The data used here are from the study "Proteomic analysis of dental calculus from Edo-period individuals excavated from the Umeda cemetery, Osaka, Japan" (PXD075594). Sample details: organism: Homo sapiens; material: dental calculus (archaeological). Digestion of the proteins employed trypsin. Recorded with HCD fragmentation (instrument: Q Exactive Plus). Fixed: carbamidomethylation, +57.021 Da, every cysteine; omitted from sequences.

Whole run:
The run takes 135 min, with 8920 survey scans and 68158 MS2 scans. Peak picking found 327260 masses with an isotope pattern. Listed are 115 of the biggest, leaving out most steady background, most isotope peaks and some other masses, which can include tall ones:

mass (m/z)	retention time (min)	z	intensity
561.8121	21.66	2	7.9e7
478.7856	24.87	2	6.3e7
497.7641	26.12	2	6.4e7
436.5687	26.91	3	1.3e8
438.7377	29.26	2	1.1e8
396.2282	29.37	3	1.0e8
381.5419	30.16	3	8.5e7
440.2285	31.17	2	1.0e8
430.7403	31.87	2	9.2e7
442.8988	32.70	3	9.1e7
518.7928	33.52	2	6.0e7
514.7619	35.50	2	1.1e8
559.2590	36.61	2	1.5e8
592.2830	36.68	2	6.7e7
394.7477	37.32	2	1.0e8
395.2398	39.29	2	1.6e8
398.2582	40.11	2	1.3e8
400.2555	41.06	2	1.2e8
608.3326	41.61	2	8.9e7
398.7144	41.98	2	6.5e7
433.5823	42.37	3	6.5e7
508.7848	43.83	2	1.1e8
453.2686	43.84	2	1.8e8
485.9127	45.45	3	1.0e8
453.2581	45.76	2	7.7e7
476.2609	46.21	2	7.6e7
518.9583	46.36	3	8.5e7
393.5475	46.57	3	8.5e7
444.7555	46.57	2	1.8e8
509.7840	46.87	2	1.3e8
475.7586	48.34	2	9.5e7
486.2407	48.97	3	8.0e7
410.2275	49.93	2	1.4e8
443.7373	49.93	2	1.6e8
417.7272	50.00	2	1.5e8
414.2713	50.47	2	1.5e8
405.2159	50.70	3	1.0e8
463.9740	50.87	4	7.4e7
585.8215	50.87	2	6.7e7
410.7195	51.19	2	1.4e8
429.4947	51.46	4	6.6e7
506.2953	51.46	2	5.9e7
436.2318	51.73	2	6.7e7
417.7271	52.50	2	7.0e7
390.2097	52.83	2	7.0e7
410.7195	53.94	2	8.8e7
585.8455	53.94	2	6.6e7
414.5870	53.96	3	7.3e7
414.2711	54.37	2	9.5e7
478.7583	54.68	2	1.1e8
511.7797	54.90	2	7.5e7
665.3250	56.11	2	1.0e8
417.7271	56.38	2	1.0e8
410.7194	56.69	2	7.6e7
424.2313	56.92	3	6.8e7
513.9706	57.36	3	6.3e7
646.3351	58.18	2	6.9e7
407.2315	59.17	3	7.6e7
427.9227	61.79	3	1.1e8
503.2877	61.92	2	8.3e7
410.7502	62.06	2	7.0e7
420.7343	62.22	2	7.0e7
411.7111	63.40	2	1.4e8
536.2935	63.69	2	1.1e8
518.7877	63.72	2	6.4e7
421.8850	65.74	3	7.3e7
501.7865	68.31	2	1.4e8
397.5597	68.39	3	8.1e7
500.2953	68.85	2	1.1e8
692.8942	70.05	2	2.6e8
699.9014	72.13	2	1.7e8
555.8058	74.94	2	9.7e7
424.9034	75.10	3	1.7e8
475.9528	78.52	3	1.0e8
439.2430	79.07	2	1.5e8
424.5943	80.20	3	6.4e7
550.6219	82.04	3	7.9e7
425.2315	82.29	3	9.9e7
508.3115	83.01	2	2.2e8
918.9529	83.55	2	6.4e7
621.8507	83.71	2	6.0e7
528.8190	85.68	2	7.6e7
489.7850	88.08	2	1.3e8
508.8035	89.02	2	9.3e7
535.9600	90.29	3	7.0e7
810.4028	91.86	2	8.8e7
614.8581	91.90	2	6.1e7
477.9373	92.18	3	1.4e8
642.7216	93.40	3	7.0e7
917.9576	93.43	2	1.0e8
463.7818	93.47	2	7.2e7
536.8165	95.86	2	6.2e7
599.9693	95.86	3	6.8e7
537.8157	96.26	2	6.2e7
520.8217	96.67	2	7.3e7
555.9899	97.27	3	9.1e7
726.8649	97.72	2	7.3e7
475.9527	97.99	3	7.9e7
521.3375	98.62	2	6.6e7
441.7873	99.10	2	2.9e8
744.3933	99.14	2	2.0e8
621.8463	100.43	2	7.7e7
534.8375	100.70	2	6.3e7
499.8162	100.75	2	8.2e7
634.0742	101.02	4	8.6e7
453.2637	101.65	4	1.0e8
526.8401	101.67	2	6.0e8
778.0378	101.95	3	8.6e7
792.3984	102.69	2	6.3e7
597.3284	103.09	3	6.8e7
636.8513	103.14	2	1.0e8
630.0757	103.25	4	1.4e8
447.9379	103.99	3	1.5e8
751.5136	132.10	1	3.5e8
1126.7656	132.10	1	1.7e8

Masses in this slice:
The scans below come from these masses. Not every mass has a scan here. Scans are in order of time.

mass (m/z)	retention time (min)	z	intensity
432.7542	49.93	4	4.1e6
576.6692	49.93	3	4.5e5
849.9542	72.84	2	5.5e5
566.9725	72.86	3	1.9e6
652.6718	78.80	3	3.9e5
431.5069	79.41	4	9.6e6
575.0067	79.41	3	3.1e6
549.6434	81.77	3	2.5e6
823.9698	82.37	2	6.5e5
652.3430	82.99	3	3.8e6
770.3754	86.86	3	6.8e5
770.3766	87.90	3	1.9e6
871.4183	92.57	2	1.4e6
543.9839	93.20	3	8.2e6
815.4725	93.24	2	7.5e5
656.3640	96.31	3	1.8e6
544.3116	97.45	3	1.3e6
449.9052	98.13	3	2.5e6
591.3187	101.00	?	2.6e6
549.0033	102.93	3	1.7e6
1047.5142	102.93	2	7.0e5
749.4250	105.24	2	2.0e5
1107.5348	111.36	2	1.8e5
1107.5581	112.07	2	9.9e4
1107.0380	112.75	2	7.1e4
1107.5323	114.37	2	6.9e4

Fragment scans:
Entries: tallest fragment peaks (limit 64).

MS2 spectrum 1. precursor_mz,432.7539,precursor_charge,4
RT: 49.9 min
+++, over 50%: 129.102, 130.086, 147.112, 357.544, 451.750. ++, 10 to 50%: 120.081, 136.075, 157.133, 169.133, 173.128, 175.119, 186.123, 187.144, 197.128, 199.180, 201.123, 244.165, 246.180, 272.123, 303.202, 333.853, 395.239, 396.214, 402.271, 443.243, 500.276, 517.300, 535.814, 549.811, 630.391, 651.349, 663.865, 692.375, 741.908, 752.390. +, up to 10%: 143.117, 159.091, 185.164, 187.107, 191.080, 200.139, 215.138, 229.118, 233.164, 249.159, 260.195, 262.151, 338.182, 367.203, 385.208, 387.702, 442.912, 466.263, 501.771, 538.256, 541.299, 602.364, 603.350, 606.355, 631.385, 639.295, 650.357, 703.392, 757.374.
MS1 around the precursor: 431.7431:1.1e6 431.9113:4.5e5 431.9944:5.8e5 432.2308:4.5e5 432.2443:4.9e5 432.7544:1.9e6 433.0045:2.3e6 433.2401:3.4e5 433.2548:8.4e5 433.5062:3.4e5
Peak labels: 129.10 y1-H2O+; 451.75 b8++; 147.11 y1+; 130.09 y1-NH3+; 517.30 y5+; 120.08 Imm-F; 549.81 b10++; 402.27 y4+; 303.20 y3+; 741.91 b14++; 169.13 int PV-CO; 197.13 int PV; 663.87 b12++; 272.12 int DVG; 186.12 int GK; 333.85 b9+++; 246.18 y2+; 201.12 int ID-CO; 500.28 b9++; 387.70 b7++; 606.36 b11++; 442.91 b12+++; 385.21 int IDVG; 757.37 b7-NH3+; 229.12 int ID; 541.30 b10-NH3++
Top hit: GRERFAGKPVIDVGVK [almost certain, 99%]

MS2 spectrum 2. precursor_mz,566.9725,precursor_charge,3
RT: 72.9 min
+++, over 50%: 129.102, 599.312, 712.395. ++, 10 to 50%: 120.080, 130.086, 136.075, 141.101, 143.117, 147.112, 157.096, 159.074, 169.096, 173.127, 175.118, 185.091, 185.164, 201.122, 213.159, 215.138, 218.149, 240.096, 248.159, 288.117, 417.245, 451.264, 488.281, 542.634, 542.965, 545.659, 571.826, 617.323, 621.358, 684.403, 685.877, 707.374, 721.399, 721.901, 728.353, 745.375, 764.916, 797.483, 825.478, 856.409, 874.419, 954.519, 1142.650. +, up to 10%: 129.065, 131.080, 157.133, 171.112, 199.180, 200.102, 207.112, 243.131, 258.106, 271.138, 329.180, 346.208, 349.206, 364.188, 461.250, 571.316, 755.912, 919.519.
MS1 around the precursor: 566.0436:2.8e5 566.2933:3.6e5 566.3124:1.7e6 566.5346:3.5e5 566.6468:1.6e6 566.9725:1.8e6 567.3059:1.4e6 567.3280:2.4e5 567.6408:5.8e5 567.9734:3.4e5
Peak labels: 712.40 b6+; 129.10 y1-H2O+; 599.31 b5+; 147.11 y1+; 825.48 b7+; 130.09 y1-NH3+; 684.40 a6+; 488.28 y5+; 617.32 y6+; 874.42 y8+; 728.35 y7-NH3+; 218.15 y2+; 745.38 y7+; 417.25 y4+; 954.52 b8+; 201.12 y2-NH3+; 797.48 a7+; 856.41 y8-H2O+; 707.37 y13++; 271.14 int AAQ; 329.18 y3-NH3+; 571.32 a5+; 346.21 y3+; 364.19 y7-H2O++
Top hit: EREIAIIEQEAAQAK [almost certain, 99%]

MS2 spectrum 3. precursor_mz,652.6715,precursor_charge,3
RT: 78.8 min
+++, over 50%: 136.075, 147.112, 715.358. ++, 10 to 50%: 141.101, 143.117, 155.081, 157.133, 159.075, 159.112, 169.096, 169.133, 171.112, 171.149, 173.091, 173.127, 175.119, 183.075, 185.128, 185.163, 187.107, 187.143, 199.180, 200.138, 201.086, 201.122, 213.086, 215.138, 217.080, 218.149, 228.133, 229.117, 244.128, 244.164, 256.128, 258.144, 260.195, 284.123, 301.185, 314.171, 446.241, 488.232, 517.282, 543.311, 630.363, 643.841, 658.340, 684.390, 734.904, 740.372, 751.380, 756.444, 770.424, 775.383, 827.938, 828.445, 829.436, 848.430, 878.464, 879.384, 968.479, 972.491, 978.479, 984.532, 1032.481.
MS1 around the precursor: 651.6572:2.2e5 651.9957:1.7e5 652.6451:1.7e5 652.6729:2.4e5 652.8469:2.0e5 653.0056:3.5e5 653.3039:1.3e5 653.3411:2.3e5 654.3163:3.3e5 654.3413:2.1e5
Peak labels: 147.11 y1+; 715.36 y7+; 828.45 y8+; 827.94 y17++; 878.46 y18++; 173.09 a2+; 734.90 y15++; 284.12 b3-H2O+; 201.09 b2+; 543.31 y5+; 770.42 y16++; 301.19 y3+; 228.13 int AVG; 244.16 y2+; 684.39 y14++; 658.34 y6+; 183.08 b2-H2O+; 984.53 y10+
Top hit: EATDATGRAVGVLGDLQ[Deamidated]GPK [almost certain, 98%]

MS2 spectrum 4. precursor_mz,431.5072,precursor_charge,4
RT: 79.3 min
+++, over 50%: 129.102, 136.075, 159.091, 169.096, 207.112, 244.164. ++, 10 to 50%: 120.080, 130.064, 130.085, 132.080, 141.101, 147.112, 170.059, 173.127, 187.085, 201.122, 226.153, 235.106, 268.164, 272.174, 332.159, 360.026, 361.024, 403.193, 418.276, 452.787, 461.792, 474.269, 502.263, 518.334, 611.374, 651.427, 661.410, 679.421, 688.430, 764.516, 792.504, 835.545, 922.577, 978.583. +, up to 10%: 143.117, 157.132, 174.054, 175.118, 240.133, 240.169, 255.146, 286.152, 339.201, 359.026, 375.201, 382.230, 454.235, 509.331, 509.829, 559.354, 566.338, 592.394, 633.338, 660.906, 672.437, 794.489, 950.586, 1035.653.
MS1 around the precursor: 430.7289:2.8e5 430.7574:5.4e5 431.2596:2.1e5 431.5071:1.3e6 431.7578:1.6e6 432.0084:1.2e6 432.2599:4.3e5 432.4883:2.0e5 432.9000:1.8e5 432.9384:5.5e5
Peak labels: 136.08 Imm-Y; 159.09 Imm-W; 244.16 y2+; 169.10 int AP; 129.10 y1-H2O+; 207.11 a2+; 461.79 y8++; 518.33 y9++; 147.11 y1+; 226.15 y2-H2O+; 268.16 int PAV; 141.10 int AP-CO; 418.28 y7++; 235.11 b2+; 403.19 b4+; 201.12 int IS; 611.37 y10++; 922.58 y8+; 332.16 b3+; 130.09 y1-NH3+; 661.41 y11++ isotope; 502.26 b5+; 835.55 y7+; 173.13 int IS-CO; 452.79 y8-H2O++; 474.27 a5+; 660.91 y11++; 240.13 int APA; 286.15 int VW; 375.20 a4+; 1035.65 y9+; 339.20 int APAV; 509.83 y9-H2O++ isotope; 509.33 y9-H2O++
Top hit: YAPAVWISPRPKLPK [almost certain, 99%]

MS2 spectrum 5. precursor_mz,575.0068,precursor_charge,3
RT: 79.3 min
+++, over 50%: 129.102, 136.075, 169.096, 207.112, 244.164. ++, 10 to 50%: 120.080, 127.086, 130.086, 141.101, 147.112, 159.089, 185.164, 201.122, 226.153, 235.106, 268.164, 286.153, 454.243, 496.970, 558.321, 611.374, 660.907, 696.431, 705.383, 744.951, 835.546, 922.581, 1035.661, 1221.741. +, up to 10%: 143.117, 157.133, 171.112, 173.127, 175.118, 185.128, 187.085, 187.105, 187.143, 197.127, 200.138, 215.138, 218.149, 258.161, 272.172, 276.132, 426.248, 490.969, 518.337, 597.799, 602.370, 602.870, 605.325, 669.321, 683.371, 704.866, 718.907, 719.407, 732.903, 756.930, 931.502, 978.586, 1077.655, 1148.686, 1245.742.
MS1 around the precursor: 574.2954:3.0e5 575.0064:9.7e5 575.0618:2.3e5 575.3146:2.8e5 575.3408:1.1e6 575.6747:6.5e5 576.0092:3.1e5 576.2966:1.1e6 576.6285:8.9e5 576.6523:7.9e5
Same neutral mass as scan 4, in a different charge state and at about the same time. Shared peaks include that scan's y1+, y2+, y7+, y8+, y9+, y9++, y10++ and y11++.
Peak labels: 136.08 Imm-Y; 169.10 int AP; 207.11 a2+; 129.10 y1-H2O+; 244.16 y2+; 141.10 int AP-CO; 147.11 y1+; 660.91 y11++; 922.58 y8+; 611.37 y10++; 268.16 int PAV; 496.97 y13+++; 235.11 b2+; 696.43 y12++; 1035.66 y9+; 130.09 y1-NH3+; 744.95 y13++; 226.15 y2-H2O+; 159.09 Imm-W; 835.55 y7+; 286.15 int VW; 1221.74 y10+; 201.12 int IS; 454.24 int PAVW; 173.13 int IS-CO; 518.34 y9++; 143.12 int AV-CO; 171.11 int AV; 602.87 y10-H2O++ isotope; 602.37 y10-H2O++
Top hit: YAPAVWISPRPKLPK [almost certain, 99%]

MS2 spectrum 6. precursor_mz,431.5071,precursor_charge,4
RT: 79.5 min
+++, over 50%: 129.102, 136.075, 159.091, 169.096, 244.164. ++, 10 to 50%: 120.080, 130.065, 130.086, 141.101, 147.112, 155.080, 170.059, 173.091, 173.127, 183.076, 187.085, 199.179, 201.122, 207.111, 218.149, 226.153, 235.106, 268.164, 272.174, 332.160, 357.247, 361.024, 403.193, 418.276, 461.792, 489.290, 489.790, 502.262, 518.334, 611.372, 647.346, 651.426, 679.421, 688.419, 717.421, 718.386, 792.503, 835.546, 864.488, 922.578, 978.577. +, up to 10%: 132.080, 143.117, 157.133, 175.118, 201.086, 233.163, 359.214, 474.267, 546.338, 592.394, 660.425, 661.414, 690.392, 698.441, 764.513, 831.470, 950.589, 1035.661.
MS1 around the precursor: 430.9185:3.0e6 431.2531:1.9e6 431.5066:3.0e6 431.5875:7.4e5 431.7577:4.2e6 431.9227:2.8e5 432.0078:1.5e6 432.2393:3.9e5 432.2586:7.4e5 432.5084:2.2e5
The same precursor as scan 4 and at about the same time. Recurring here: that scan's y2+, y7+, y7++, y8+, y8++, y9+, y9++ and y10++.
Peak labels: 136.08 Imm-Y; 159.09 Imm-W; 129.10 y1-H2O+; 244.16 y2+; 169.10 int AP; 147.11 y1+; 207.11 a2+; 130.09 y1-NH3+; 461.79 y8++; 268.16 int PAV; 226.15 y2-H2O+; 518.33 y9++; 141.10 int AP-CO; 922.58 y8+; 357.25 y3+; 235.11 b2+; 403.19 b4+; 418.28 y7++; 611.37 y10++; 332.16 b3+; 502.26 b5+; 835.55 y7+; 201.12 int IS; 173.13 int IS-CO; 474.27 a5+; 1035.66 y9+
Top hit: YAPAVWISPRPKLPK [almost certain, 99%]

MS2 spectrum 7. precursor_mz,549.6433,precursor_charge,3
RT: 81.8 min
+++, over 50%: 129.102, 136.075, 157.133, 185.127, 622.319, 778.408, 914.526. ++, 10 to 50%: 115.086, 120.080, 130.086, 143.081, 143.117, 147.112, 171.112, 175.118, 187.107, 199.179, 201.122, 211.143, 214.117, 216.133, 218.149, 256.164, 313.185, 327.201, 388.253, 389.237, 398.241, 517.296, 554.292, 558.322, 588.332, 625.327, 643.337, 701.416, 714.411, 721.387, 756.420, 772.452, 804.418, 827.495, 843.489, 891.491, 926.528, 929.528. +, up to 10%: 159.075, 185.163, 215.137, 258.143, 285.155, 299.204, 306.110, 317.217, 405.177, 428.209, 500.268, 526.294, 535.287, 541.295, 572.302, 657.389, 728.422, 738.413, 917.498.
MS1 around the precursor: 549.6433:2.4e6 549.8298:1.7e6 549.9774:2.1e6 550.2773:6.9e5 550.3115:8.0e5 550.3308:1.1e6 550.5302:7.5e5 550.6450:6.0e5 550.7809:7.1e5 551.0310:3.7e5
Peak labels: 129.10 y1-H2O+; 778.41 y8+; 622.32 y6+; 756.42 b8+; 714.41 y8-CH4SO+; 643.34 b7+; 147.11 y1+; 558.32 y6-CH4SO+; 130.09 y1-NH3+; 218.15 y2+; 891.49 y9+; 721.39 y7+; 827.50 y9-CH4SO+; 926.53 b10+; 554.29 b6-H2O+; 388.25 y4+; 201.12 y2-NH3+; 216.13 b2+; 625.33 b7-H2O+; 299.20 y3-H2O+; 657.39 y7-CH4SO+; 535.29 y5+; 306.11 int SM[Oxidation]A; 738.41 b8-H2O+; 728.42 a8+; 405.18 int VSM[Oxidation]A; 317.22 y3+; 572.30 b6+
Top hit: SKLGAN[Deamidated]AILGVSM[Oxidation]AVAK [highly likely, 95%]

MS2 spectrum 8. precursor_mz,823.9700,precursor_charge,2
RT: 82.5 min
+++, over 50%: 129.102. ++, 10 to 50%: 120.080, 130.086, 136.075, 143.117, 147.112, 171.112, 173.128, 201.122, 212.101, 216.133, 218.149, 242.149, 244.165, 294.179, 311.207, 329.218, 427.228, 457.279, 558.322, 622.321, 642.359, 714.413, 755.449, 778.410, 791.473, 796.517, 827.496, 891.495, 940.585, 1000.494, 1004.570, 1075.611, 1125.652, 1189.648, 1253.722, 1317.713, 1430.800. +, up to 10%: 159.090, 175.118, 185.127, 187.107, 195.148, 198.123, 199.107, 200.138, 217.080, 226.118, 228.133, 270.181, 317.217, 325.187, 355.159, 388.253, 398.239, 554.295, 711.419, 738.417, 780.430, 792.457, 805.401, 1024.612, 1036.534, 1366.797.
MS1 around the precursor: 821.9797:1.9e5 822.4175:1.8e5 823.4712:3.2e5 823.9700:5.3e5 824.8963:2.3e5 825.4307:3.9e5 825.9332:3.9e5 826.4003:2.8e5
Peak labels: 129.10 y1-H2O+; 147.11 y1+; 778.41 y8+; 216.13 b2+; 218.15 y2+; 891.50 y9+; 329.22 b3+; 827.50 y9-CH4SO+; 714.41 y8-CH4SO+; 311.21 b3-H2O+; 143.12 int LG-CO; 622.32 y6+; 130.09 y1-NH3+; 171.11 int LG; 1253.72 y14-CH4SO+; 940.59 y10-CH4SO+; 1317.71 y14+; 642.36 b7+; 457.28 b5+; 1189.65 y12+; 1075.61 y11+; 201.12 y2-NH3+; 1004.57 y10+; 1125.65 y12-CH4SO+; 558.32 y6-CH4SO+; 1430.80 y15+; 242.15 int LGA; 270.18 int LGV; 199.11 b2-NH3+; 1366.80 y15-CH4SO+; 187.11 int VS; 185.13 int AI; 1024.61 b11+; 388.25 y4+; 198.12 b2-H2O+; 554.30 b6-NH3+; 200.14 y2-H2O+; 317.22 y3+; 738.42 b8-NH3+
Top hit: SKLGANAILGVSM[Oxidation]AVAK via the M+1 peak [almost certain, 99%]

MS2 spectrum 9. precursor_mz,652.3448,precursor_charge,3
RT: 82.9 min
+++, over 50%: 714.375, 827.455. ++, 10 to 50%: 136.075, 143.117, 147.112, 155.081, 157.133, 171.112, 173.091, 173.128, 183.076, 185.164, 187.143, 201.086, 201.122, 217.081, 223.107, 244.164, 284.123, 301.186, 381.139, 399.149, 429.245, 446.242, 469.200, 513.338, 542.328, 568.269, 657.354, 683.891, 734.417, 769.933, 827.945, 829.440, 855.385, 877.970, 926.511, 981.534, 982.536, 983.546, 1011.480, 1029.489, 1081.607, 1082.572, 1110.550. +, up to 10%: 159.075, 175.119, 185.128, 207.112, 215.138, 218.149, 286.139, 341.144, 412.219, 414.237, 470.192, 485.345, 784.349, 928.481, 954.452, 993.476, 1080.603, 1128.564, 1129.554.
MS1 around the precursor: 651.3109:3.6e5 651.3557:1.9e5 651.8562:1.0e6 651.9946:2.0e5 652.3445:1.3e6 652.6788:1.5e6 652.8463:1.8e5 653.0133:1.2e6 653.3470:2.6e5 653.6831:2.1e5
Compared with scan 3, this peptide measures about 0.98 Da lighter. Shared peaks include scan 3's b2+, y1+, y2+ and y3+. Shifted by that mass: that scan's y5+ to 542.33, y6+ to 657.35, y7+ to 714.38, y8+ to 827.46, y10+ to 983.55.
Peak labels: 714.38 y7+; 827.46 y8+; 769.93 y16++; 734.42 y15++; 301.19 y3+; 877.97 y18++; 173.09 a2+; 983.55 y10+; 1011.48 b11-H2O+; 542.33 y5+; 147.11 y1+; 683.89 y14++; 155.08 int GP; 183.08 b2-H2O+; 201.09 b2+; 1110.55 b12-H2O+; 244.16 y2+; 855.39 b9-H2O+; 399.15 b4-H2O+; 657.35 y6+; 1029.49 b11+; 217.08 int TD; 284.12 b3-H2O+; 143.12 int AV-CO; 171.11 int AV; 429.25 y4+; 1128.56 b12+; 412.22 y4-NH3+; 286.14 int LGD; 784.35 b8-H2O+; 414.24 y8++; 159.08 int TG; 954.45 b10-H2O+
Top hit: EATDATGRAVGVLGDLQGPK [almost certain, 99%]

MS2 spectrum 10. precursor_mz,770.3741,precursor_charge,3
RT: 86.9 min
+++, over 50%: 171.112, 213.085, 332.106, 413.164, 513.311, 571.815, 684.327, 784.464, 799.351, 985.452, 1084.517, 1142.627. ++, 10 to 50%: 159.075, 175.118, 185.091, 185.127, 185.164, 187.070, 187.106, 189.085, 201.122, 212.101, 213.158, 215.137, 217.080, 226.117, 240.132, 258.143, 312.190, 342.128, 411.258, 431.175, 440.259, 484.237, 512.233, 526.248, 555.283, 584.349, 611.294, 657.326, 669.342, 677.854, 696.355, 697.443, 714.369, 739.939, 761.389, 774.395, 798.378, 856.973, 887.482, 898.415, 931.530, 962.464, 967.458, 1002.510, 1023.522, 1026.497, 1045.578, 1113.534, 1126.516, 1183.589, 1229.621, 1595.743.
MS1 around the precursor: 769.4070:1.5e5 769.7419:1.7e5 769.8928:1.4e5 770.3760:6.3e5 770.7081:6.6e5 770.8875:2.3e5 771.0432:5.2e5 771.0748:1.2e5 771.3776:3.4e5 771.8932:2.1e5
Peak labels: 985.45 y9+; 799.35 y7+; 1084.52 y10+; 171.11 b2+; 413.16 int PDEA; 684.33 y6+; 332.11 int SED; 512.23 int PDEAV; 898.42 y8+; 1595.74 y15+; 431.18 int VSED; 342.13 int PDE; 440.26 y4+; 555.28 y5+; 714.37 b7+; 258.14 b3+; 1183.59 y11+; 798.38 y15++; 1126.52 b11+; 240.13 b3-H2O+; 696.36 b7-H2O+
Top hit: AVSEDVLPDEAVVSVDEN[Deamidated]GHVK [almost certain, 99%]

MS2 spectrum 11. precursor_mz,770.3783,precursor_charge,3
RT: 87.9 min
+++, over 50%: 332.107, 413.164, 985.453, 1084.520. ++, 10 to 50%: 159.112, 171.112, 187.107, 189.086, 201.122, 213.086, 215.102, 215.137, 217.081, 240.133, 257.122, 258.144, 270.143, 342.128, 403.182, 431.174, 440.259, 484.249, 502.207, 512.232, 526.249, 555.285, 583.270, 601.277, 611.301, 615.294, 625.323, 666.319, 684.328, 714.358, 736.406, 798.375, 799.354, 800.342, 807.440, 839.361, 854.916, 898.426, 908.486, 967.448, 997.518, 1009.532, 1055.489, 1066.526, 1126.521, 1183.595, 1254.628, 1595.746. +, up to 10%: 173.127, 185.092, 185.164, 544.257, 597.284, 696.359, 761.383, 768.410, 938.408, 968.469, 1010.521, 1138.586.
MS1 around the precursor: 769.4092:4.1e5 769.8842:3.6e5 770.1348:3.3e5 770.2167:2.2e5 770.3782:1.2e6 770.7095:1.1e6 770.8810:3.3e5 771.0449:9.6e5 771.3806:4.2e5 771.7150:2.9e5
Same precursor as scan 10. Shared peaks include that scan's y6+, y7+, y8+, y9+, y10+, y11+, y15+ and y15++.
Peak labels: 985.45 y9+; 1084.52 y10+; 332.11 int SED; 413.16 int PDEA; 171.11 b2+; 799.35 y7+; 1183.60 y11+; 1595.75 y15+; 512.23 int PDEAV; 898.43 y8+; 342.13 int PDE; 431.17 int VSED; 440.26 y4+; 555.29 y5+; 684.33 y6+; 798.38 y15++; 217.08 int SE; 189.09 int SE-CO; 187.11 int VS; 213.09 int PD; 611.30 int PDEAVV; 854.92 y16++; 1254.63 y12+; 967.45 y9-H2O+; 215.10 int DV; 258.14 b3+; 502.21 b5+; 240.13 b3-H2O+; 583.27 b6-H2O+; 159.11 int VS-CO; 1126.52 b11+; 601.28 b6+; 714.36 b7+; 1055.49 b10+; 666.32 y6-H2O+; 696.36 b7-H2O+; 185.09 int PD-CO
Top hit: AVSEDVLPDEAVVSVDEN[Deamidated]GHVK [almost certain, 99%]

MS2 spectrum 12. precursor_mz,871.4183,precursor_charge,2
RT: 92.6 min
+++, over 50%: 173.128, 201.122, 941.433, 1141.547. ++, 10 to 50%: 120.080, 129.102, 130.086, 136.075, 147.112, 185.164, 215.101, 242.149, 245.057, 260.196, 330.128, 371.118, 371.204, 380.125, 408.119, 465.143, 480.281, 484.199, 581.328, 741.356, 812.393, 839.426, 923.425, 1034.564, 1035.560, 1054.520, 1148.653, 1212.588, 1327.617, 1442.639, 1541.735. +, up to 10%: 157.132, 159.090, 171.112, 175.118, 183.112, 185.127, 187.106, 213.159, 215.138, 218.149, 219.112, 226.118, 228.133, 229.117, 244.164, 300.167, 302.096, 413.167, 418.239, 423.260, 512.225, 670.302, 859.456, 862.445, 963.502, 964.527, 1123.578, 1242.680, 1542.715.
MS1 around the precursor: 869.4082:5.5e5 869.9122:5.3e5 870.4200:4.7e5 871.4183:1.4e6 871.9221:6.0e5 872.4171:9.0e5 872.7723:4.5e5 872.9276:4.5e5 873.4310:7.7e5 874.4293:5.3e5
Peak labels: 201.12 b2+; 173.13 a2+; 941.43 y8+; 1141.55 y10+; 129.10 y1-H2O+; 136.08 Imm-Y; 812.39 y7+; 1442.64 y13+; 1054.52 y9+; 147.11 y1+; 741.36 y6+; 1212.59 y11+; 330.13 int VDD; 1327.62 y12+; 130.09 y1-NH3+; 581.33 y5+; 480.28 y4+; 185.16 int LV-CO; 260.20 y2+; 923.43 y8-H2O+; 215.10 int VD; 302.10 int DDA; 187.11 int VD-CO; 213.16 int LV; 183.11 b2-H2O+; 670.30 b7-H2O+; 423.26 y3+
Top hit: SLVDDASIEACTGYLK [almost certain, 99%]

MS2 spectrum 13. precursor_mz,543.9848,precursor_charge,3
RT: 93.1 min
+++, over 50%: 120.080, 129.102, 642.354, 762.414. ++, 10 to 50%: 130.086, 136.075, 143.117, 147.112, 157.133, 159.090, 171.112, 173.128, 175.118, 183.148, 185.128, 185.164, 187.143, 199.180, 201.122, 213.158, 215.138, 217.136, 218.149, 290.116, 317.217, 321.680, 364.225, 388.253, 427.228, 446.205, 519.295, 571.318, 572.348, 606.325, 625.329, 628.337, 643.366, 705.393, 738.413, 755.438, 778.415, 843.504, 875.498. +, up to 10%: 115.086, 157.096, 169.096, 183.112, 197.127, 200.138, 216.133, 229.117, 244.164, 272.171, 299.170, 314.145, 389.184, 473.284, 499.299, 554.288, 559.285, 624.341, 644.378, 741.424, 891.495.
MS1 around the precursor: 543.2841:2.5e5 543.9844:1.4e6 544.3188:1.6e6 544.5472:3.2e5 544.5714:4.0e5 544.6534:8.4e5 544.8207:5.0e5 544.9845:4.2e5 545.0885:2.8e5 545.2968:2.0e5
Relative to scan 7, this peptide measures about 16.98 Da lighter. Shared peaks include that scan's b2+, y1+, y2+, y3+ and y4+.
Peak labels: 129.10 y1-H2O+; 762.41 y8+; 642.35 b7+; 606.33 y6+; 875.50 y9+; 147.11 y1+; 755.44 b8+; 201.12 y2-NH3+; 130.09 y1-NH3+; 218.15 y2+; 171.11 int LG; 143.12 int LG-CO; 625.33 b7-NH3+; 317.22 y3+; 705.39 y7+; 157.13 int AI-CO; 388.25 y4+; 571.32 b6+; 290.12 int SMA; 519.30 y5+; 738.41 b8-NH3+; 321.68 b7++; 185.13 int AI; 216.13 b2+; 299.17 int NAI; 157.10 int GV; 314.15 int GANA; 624.34 b7-H2O+; 389.18 int VSMA; 200.14 y2-H2O+; 554.29 b6-NH3+
Top hit: SKLGANAILGVSMAVAK [almost certain, 99%]

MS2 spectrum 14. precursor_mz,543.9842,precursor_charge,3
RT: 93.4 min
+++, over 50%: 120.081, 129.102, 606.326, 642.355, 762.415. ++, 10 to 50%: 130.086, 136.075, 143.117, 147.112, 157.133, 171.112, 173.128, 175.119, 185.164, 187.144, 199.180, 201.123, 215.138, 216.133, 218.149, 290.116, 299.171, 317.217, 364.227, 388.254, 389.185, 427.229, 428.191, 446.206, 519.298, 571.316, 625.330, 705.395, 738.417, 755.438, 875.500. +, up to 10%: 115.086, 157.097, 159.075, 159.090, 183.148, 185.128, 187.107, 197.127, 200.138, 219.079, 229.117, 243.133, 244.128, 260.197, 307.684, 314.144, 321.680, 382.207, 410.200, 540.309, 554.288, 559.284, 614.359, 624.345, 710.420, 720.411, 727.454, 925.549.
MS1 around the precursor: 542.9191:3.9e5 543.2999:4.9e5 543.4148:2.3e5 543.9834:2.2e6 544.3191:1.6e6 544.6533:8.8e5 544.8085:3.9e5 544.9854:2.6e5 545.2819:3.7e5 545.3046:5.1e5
The same precursor as scan 13 and at about the same time. Shared peaks include scan 13's y2+, y3+, y4+, y5+, y6+, y7+, y8+ and y9+.
Peak labels: 129.10 y1-H2O+; 762.42 y8+; 642.36 b7+; 606.33 y6+; 875.50 y9+; 147.11 y1+; 755.44 b8+; 130.09 y1-NH3+; 218.15 y2+; 625.33 b7-NH3+; 317.22 y3+; 171.11 int LG; 143.12 int LG-CO; 388.25 y4+; 201.12 y2-NH3+; 571.32 b6+; 705.40 y7+; 290.12 int SMA; 738.42 b8-NH3+; 157.13 int AI-CO; 519.30 y5+; 389.19 int VSMA; 216.13 b2+; 299.17 int NAI; 185.13 int AI; 200.14 y2-H2O+; 624.35 b7-H2O+; 321.68 b7++; 157.10 int GV; 554.29 b6-NH3+; 614.36 a7+; 925.55 b10+; 314.14 int GANA; 187.11 int VS; 244.13 int GVS; 219.08 int SM
Top hit: SKLGANAILGVSMAVAK [almost certain, 99%]

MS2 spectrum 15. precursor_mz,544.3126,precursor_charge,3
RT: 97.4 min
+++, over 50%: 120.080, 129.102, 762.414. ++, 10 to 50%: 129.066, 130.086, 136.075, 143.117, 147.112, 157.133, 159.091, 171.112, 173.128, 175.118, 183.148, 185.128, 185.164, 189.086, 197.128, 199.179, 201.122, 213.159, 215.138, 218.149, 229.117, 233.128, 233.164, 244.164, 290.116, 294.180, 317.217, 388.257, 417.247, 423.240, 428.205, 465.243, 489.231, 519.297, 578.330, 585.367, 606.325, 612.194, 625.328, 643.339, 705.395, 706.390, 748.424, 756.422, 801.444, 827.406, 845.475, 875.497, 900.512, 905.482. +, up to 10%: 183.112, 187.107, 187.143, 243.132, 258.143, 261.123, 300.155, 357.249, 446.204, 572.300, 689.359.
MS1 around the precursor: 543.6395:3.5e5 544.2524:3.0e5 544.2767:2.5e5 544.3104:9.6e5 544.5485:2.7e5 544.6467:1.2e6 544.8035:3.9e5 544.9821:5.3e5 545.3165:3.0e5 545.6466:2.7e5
Relative to scan 13, the neutral mass is about 0.98 Da heavier. Recurring here: scan 13's y2+, y3+, y4+, y5+, y6+, y7+, y8+ and y9+. Shifted by that mass: that scan's b6+ to 572.30, b7+ to 643.34, b8+ to 756.42.
Peak labels: 129.10 y1-H2O+; 762.41 y8+; 147.11 y1+; 606.33 y6+; 201.12 y2-NH3+; 643.34 b7+; 756.42 b8+; 130.09 y1-NH3+; 875.50 y9+; 218.15 y2+; 317.22 y3+; 705.40 y7+; 290.12 int SMA; 388.26 y4+; 519.30 y5+; 625.33 b7-H2O+; 300.16 int N[Deamidated]AI; 572.30 b6+
Top hit: SKLGAN[Deamidated]AILGVSMAVAK [highly likely, 95%]

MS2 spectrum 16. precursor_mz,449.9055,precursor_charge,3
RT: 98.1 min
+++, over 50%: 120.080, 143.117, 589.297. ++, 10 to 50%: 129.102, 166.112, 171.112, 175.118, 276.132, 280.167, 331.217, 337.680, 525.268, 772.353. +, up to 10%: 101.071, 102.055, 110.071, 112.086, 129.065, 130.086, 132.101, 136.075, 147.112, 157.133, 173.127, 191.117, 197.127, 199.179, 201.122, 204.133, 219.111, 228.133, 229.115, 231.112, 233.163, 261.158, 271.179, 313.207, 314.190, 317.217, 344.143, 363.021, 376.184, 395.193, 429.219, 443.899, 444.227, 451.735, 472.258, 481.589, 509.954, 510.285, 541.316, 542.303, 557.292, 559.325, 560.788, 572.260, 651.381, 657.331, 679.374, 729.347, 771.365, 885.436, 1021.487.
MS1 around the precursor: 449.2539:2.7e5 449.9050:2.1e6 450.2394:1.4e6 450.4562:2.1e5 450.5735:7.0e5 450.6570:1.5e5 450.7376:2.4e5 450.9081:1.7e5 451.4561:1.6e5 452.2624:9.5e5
Peak labels: 143.12 a2+; 589.30 y10++; 120.08 Imm-F; 337.68 y5++; 171.11 b2+; 175.12 y1+; 331.22 y2+; 280.17 y4++; 525.27 y8++; 276.13 int GAF; 166.11 y2++; 772.35 y6-NH3+; 451.74 y7++; 228.13 b3+; 201.12 int LD-CO; 233.16 int FL-CO; 560.79 y9++; 885.44 y7-NH3+; 112.09 Imm-R-NH3; 313.21 y2-H2O+; 101.07 int GA-CO; 229.12 int LD; 657.33 y5-NH3+; 261.16 int FL; 395.19 y6++; 443.90 precursor-H2O+++; 542.30 y4-NH3+; 344.14 int LDD; 541.32 y4-H2O+; 314.19 y2-NH3+; 129.07 int GA; 559.33 b6+; 429.22 y3-NH3+; 376.18 int FLD; 191.12 int AF-CO; 771.37 b8-H2O+; 219.11 int AF; 444.23 precursor-NH3+++
Top hit: GLGAFLDDLDRR [almost certain, 99%]

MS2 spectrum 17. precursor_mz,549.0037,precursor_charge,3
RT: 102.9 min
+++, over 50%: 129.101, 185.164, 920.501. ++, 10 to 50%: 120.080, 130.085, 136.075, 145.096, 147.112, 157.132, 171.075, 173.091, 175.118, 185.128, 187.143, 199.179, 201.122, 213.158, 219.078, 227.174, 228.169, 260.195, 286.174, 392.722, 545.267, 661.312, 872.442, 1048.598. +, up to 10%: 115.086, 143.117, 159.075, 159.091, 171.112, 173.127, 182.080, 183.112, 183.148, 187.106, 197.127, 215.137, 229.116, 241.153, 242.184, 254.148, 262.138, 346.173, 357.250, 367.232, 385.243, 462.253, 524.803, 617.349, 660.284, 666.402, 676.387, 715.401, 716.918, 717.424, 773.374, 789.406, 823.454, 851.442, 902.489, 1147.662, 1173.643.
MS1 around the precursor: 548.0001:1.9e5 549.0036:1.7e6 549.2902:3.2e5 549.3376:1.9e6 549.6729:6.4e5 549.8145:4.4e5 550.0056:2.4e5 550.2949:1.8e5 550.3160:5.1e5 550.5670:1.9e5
Peak labels: 185.16 a2+; 129.10 y1-H2O+; 920.50 y8+; 120.08 Imm-F; 147.11 y1+; 213.16 b2+; 286.17 int TAI; 260.20 y2+; 173.09 int TA; 130.09 y1-NH3+; 228.17 int VK; 157.13 int AI-CO; 145.10 int TA-CO; 201.12 int VT; 661.31 int PFTLSD; 1048.60 y9+; 185.13 int AI; 187.14 int TL-CO; 717.42 y13++ isotope; 173.13 int VT-CO; 1147.66 y10+; 385.24 b4+; 716.92 y13++; 676.39 y6+; 215.14 int TL; 902.49 y8-H2O+; 462.25 y4+; 524.80 y9++; 823.45 y7+; 197.13 int TL-H2O; 367.23 b4-H2O+; 242.18 y2-H2O+; 183.11 int VT-H2O; 666.40 y12++; 229.12 int DI; 357.25 a4+; 346.17 int PFT
Top hit: LVTAIVKPFTLSDIK [almost certain, 99%]

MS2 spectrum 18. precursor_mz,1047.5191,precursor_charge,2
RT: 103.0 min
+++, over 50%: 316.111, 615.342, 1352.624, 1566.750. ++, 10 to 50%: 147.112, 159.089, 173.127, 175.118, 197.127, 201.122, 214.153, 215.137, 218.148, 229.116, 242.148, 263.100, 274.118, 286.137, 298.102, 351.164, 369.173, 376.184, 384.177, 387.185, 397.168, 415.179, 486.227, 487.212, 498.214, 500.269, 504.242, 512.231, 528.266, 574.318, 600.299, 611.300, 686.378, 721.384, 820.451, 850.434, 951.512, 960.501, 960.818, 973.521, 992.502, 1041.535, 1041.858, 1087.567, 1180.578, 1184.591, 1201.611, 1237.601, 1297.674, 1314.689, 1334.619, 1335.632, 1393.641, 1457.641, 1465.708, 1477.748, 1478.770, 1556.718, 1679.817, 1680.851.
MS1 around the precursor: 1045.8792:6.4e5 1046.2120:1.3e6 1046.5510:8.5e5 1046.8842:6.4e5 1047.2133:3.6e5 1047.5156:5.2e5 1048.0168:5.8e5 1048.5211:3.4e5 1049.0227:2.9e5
Peak labels: 1352.62 y13+; 316.11 b3+; 1566.75 y15+; 1237.60 y12+; 1465.71 y14+; 415.18 b4+; 574.32 y5+; 721.38 y6+; 611.30 b6-H2O+; 397.17 b4-H2O+; 147.11 y1+; 820.45 y7+; 201.12 int EV-CO; 298.10 b3-H2O+; 1180.58 y11+; 387.19 a4+; 286.14 int GEV; 992.50 y9+; 500.27 y4-NH3+; 197.13 int IT-H2O; 1335.63 y13-H2O+ isotope; 215.14 int IT; 1679.82 y16+; 229.12 int EV; 528.27 b5+; 1334.62 y13-H2O+
Top hit: EGEVITLDGSTGDVFGQEIK [almost certain, 99%]

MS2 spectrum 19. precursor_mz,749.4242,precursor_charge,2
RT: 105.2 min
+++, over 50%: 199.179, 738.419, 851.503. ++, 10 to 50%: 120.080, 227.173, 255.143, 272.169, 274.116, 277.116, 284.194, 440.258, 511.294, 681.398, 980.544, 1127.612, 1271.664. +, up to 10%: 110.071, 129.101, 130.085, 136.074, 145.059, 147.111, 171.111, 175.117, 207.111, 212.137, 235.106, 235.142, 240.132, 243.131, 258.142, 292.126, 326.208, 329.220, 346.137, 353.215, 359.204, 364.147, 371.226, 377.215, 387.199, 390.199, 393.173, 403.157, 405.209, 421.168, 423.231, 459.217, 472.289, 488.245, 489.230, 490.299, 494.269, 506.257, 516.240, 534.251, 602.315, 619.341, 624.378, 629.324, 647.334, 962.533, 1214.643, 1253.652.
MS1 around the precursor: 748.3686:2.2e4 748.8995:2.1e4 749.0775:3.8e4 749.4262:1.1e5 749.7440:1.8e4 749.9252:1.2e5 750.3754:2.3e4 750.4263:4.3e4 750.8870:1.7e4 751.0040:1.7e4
Peak labels: 738.42 y8+; 199.18 a2+; 851.50 y9+; 440.26 y4+; 511.29 y5+; 1271.66 y13+; 227.17 b2+; 980.54 y10+; 681.40 y7+; 120.08 Imm-F; 1127.61 y11+; 272.17 y2+; 274.12 int GSF-H2O; 277.12 int FE; 255.14 y2-NH3+; 284.19 b3+; 421.17 int GSFE; 624.38 y6+; 353.22 b4-H2O+; 423.23 y4-NH3+; 1214.64 y12+; 390.20 int FEL; 629.32 b6-H2O+; 258.14 int LGS; 292.13 int GSF; 235.11 int SF; 240.13 int APA; 647.33 b6+; 175.12 y1+; 371.23 b4+; 207.11 int SF-CO; 405.21 int LGSF; 364.15 int SFE; 171.11 int LG; 962.53 y10-H2O+; 243.13 int EL; 619.34 a6+; 346.14 int SFE-H2O; 145.06 int GS; 494.27 y5-NH3+; 1253.65 y13-H2O+
Top hit: LLGSFELGGIAPAPR [almost certain, 99%]

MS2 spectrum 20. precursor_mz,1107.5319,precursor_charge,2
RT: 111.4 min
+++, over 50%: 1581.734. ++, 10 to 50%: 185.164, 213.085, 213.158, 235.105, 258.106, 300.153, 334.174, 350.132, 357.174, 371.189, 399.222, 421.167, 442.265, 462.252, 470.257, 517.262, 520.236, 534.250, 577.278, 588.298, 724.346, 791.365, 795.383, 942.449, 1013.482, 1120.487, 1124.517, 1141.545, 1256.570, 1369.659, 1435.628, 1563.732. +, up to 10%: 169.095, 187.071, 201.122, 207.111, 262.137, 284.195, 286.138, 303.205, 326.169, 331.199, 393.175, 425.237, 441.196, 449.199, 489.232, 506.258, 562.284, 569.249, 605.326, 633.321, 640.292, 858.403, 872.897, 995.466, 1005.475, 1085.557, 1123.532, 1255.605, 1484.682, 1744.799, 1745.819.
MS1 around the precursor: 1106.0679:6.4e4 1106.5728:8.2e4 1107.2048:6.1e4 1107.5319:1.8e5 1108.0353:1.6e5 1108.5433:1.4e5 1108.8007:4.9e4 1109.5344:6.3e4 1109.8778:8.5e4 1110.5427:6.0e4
Peak labels: 1581.73 y14+; 1256.57 y11+; 1141.55 y10+; 1013.48 y9+; 1369.66 y12+; 795.38 y7+; 213.16 b2+; 942.45 y8+; 258.11 int ADA; 185.16 a2+; 724.35 y6+; 1124.52 y10-NH3+; 300.15 int LAD; 791.37 y14++; 470.26 b5+; 371.19 int LADA; 399.22 b4+; 357.17 int LN[Deamidated]Q; 577.28 y5+; 1563.73 y14-H2O+; 235.11 int AY; 213.09 int PD; 421.17 int ADAY; 350.13 int DAY; 442.27 a5+; 462.25 y4+; 1484.68 y13+; 326.17 int PDL; 605.33 a6+; 633.32 b6+; 201.12 int SI; 262.14 y2+; 872.90 y15++; 569.25 int PDLN[Deamidated]Q; 187.07 int AD; 1744.80 y15+; 640.29 int PDLN[Deamidated]QA; 441.20 int PDLN[Deamidated]; 284.20 b3+; 489.23 int YPDL; 1123.53 y10-H2O+; 207.11 int AY-CO
Top hit: VLADAYPDLN[Deamidated]QAFAFDSIDK [almost certain, 99%]

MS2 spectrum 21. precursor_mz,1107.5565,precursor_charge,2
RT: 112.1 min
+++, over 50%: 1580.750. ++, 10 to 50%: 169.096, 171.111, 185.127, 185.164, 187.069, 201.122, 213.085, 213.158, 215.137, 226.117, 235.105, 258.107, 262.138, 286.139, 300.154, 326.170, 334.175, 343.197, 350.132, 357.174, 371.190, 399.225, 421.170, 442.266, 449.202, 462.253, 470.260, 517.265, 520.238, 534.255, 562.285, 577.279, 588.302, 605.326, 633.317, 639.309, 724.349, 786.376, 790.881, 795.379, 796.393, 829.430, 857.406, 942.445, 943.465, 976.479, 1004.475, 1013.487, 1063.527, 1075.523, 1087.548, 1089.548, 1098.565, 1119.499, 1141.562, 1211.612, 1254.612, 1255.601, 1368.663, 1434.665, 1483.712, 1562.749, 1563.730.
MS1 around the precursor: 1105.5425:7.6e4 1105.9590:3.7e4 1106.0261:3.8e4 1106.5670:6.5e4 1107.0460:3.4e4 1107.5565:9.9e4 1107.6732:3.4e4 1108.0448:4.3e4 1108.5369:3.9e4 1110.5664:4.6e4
Peak labels: 1580.75 y14+; 790.88 y14++; 577.28 y5+; 213.16 b2+; 462.25 y4+; 795.38 y7+; 724.35 y6+; 942.45 y8+; 185.16 a2+; 258.11 int ADA; 371.19 int LADA; 1013.49 y9+; 1368.66 y12+; 1563.73 y14-NH3+; 300.15 int LAD; 470.26 b5+; 1255.60 y11+; 399.23 b4+; 262.14 y2+; 350.13 int DAY; 201.12 int SI; 1562.75 y14-H2O+; 1483.71 y13+; 235.11 int AY; 442.27 a5+; 605.33 a6+; 639.31 int PDLNQA; 187.07 int AD; 185.13 int LA; 562.29 y10-H2O++; 213.09 int PD; 1254.61 b12-NH3+; 421.17 int ADAY; 326.17 int PDL; 1141.56 y10+; 633.32 b6+
Top hit: VLADAYPDLNQAFAFDSIDK via the M+1 peak [highly likely, 90%]

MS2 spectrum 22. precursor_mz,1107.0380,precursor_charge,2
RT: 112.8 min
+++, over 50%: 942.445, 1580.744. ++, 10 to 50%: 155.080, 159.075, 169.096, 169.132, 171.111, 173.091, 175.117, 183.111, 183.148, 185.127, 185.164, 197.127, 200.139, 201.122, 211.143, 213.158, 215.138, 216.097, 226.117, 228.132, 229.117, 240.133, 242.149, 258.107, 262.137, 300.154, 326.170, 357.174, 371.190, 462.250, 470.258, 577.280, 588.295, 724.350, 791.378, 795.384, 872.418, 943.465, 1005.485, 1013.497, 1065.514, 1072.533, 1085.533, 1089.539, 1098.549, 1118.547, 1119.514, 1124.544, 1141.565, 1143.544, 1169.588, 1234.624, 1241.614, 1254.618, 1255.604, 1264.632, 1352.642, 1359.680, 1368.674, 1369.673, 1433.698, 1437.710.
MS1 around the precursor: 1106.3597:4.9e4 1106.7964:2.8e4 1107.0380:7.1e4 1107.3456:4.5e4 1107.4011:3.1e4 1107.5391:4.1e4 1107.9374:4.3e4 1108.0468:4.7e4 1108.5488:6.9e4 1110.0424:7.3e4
Compared with scan 20, this peptide measures about 0.99 Da lighter. Recurring here: that scan's y2+, y4+, y5+, y6+, y7+, y8+, y9+ and y10+. Shifted by that mass, divided by the ion's charge: that scan's y11+ to 1255.60, y12+ to 1368.67, y14+ to 1580.74, y15++ to 872.42.
Peak labels: 1580.74 y14+; 942.45 y8+; 795.38 y7+; 1255.60 y11+; 185.16 a2+; 577.28 y5+; 213.16 b2+; 724.35 y6+; 326.17 int PDL; 1013.50 y9+; 1254.62 b12-NH3+; 1098.55 precursor-NH3++; 371.19 int LADA; 300.15 int LAD; 1141.57 y10+; 258.11 int ADA; 470.26 b5+; 262.14 y2+; 1124.54 y10-NH3+; 1072.53 b10+; 872.42 y15++; 1369.67 y12+ isotope; 1368.67 y12+; 462.25 y4+
Top hit: VLADAYPDLNQAFAFDSIDK [almost certain, 99%]

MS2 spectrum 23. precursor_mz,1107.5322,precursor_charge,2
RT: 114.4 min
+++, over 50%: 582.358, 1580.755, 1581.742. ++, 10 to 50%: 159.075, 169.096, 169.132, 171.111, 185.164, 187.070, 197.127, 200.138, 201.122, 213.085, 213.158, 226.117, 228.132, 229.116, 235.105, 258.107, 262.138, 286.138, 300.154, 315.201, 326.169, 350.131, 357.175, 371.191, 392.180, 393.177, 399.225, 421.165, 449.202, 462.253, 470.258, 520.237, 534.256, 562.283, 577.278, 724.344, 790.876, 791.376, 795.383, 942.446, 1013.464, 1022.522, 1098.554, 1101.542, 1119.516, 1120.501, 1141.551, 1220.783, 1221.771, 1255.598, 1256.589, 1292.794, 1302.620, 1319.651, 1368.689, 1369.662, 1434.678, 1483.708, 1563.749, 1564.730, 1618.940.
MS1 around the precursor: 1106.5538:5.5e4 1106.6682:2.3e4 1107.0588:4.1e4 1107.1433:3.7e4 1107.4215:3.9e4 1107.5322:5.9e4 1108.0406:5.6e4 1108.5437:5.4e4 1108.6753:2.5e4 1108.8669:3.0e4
The same precursor as scan 20, but 3 min later. Recurring here: that scan's y6+, y7+, y8+, y10+, y11+, y12+, y14+ and y14++.
Peak labels: 1581.74 y14+; 791.38 y14++; 213.16 b2+; 795.38 y7+; 942.45 y8+; 185.16 a2+; 1256.59 y11+; 1255.60 b12-NH3+; 724.34 y6+; 371.19 int LADA; 258.11 int ADA; 577.28 y5+; 470.26 b5+; 399.23 b4+; 326.17 int PDL; 300.15 int LAD; 1369.66 y12+; 350.13 int DAY; 262.14 y2+; 462.25 y4+; 1141.55 y10+; 357.18 int LN[Deamidated]Q; 1563.75 y14-H2O+; 562.28 y10-H2O++; 1564.73 y14-NH3+
Top hit: VLADAYPDLN[Deamidated]QAFAFDSIDK [highly likely, 85%]

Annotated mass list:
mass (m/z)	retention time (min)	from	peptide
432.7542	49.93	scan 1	GRERFAGKPVIDVGVK
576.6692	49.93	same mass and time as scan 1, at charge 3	GRERFAGKPVIDVGVK
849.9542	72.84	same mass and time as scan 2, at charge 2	EREIAIIEQEAAQAK
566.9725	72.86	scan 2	EREIAIIEQEAAQAK
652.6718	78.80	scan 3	EATDATGRAVGVLGDLQ[Deamidated]GPK
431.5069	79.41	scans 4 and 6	YAPAVWISPRPKLPK
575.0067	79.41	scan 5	YAPAVWISPRPKLPK
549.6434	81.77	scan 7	SKLGAN[Deamidated]AILGVSM[Oxidation]AVAK
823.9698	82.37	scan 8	SKLGANAILGVSM[Oxidation]AVAK via the M+1 peak
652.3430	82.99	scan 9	EATDATGRAVGVLGDLQGPK
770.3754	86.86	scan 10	AVSEDVLPDEAVVSVDEN[Deamidated]GHVK
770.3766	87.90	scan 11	AVSEDVLPDEAVVSVDEN[Deamidated]GHVK
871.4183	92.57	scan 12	SLVDDASIEACTGYLK
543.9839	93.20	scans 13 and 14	SKLGANAILGVSMAVAK
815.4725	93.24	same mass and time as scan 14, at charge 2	SKLGANAILGVSMAVAK
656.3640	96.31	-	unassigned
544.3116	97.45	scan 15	SKLGAN[Deamidated]AILGVSMAVAK
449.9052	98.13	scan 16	GLGAFLDDLDRR
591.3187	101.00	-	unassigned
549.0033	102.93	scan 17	LVTAIVKPFTLSDIK
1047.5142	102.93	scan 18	EGEVITLDGSTGDVFGQEIK
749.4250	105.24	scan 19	LLGSFELGGIAPAPR
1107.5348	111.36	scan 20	VLADAYPDLN[Deamidated]QAFAFDSIDK
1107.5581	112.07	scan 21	VLADAYPDLNQAFAFDSIDK via the M+1 peak
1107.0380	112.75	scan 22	VLADAYPDLNQAFAFDSIDK
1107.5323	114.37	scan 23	VLADAYPDLN[Deamidated]QAFAFDSIDK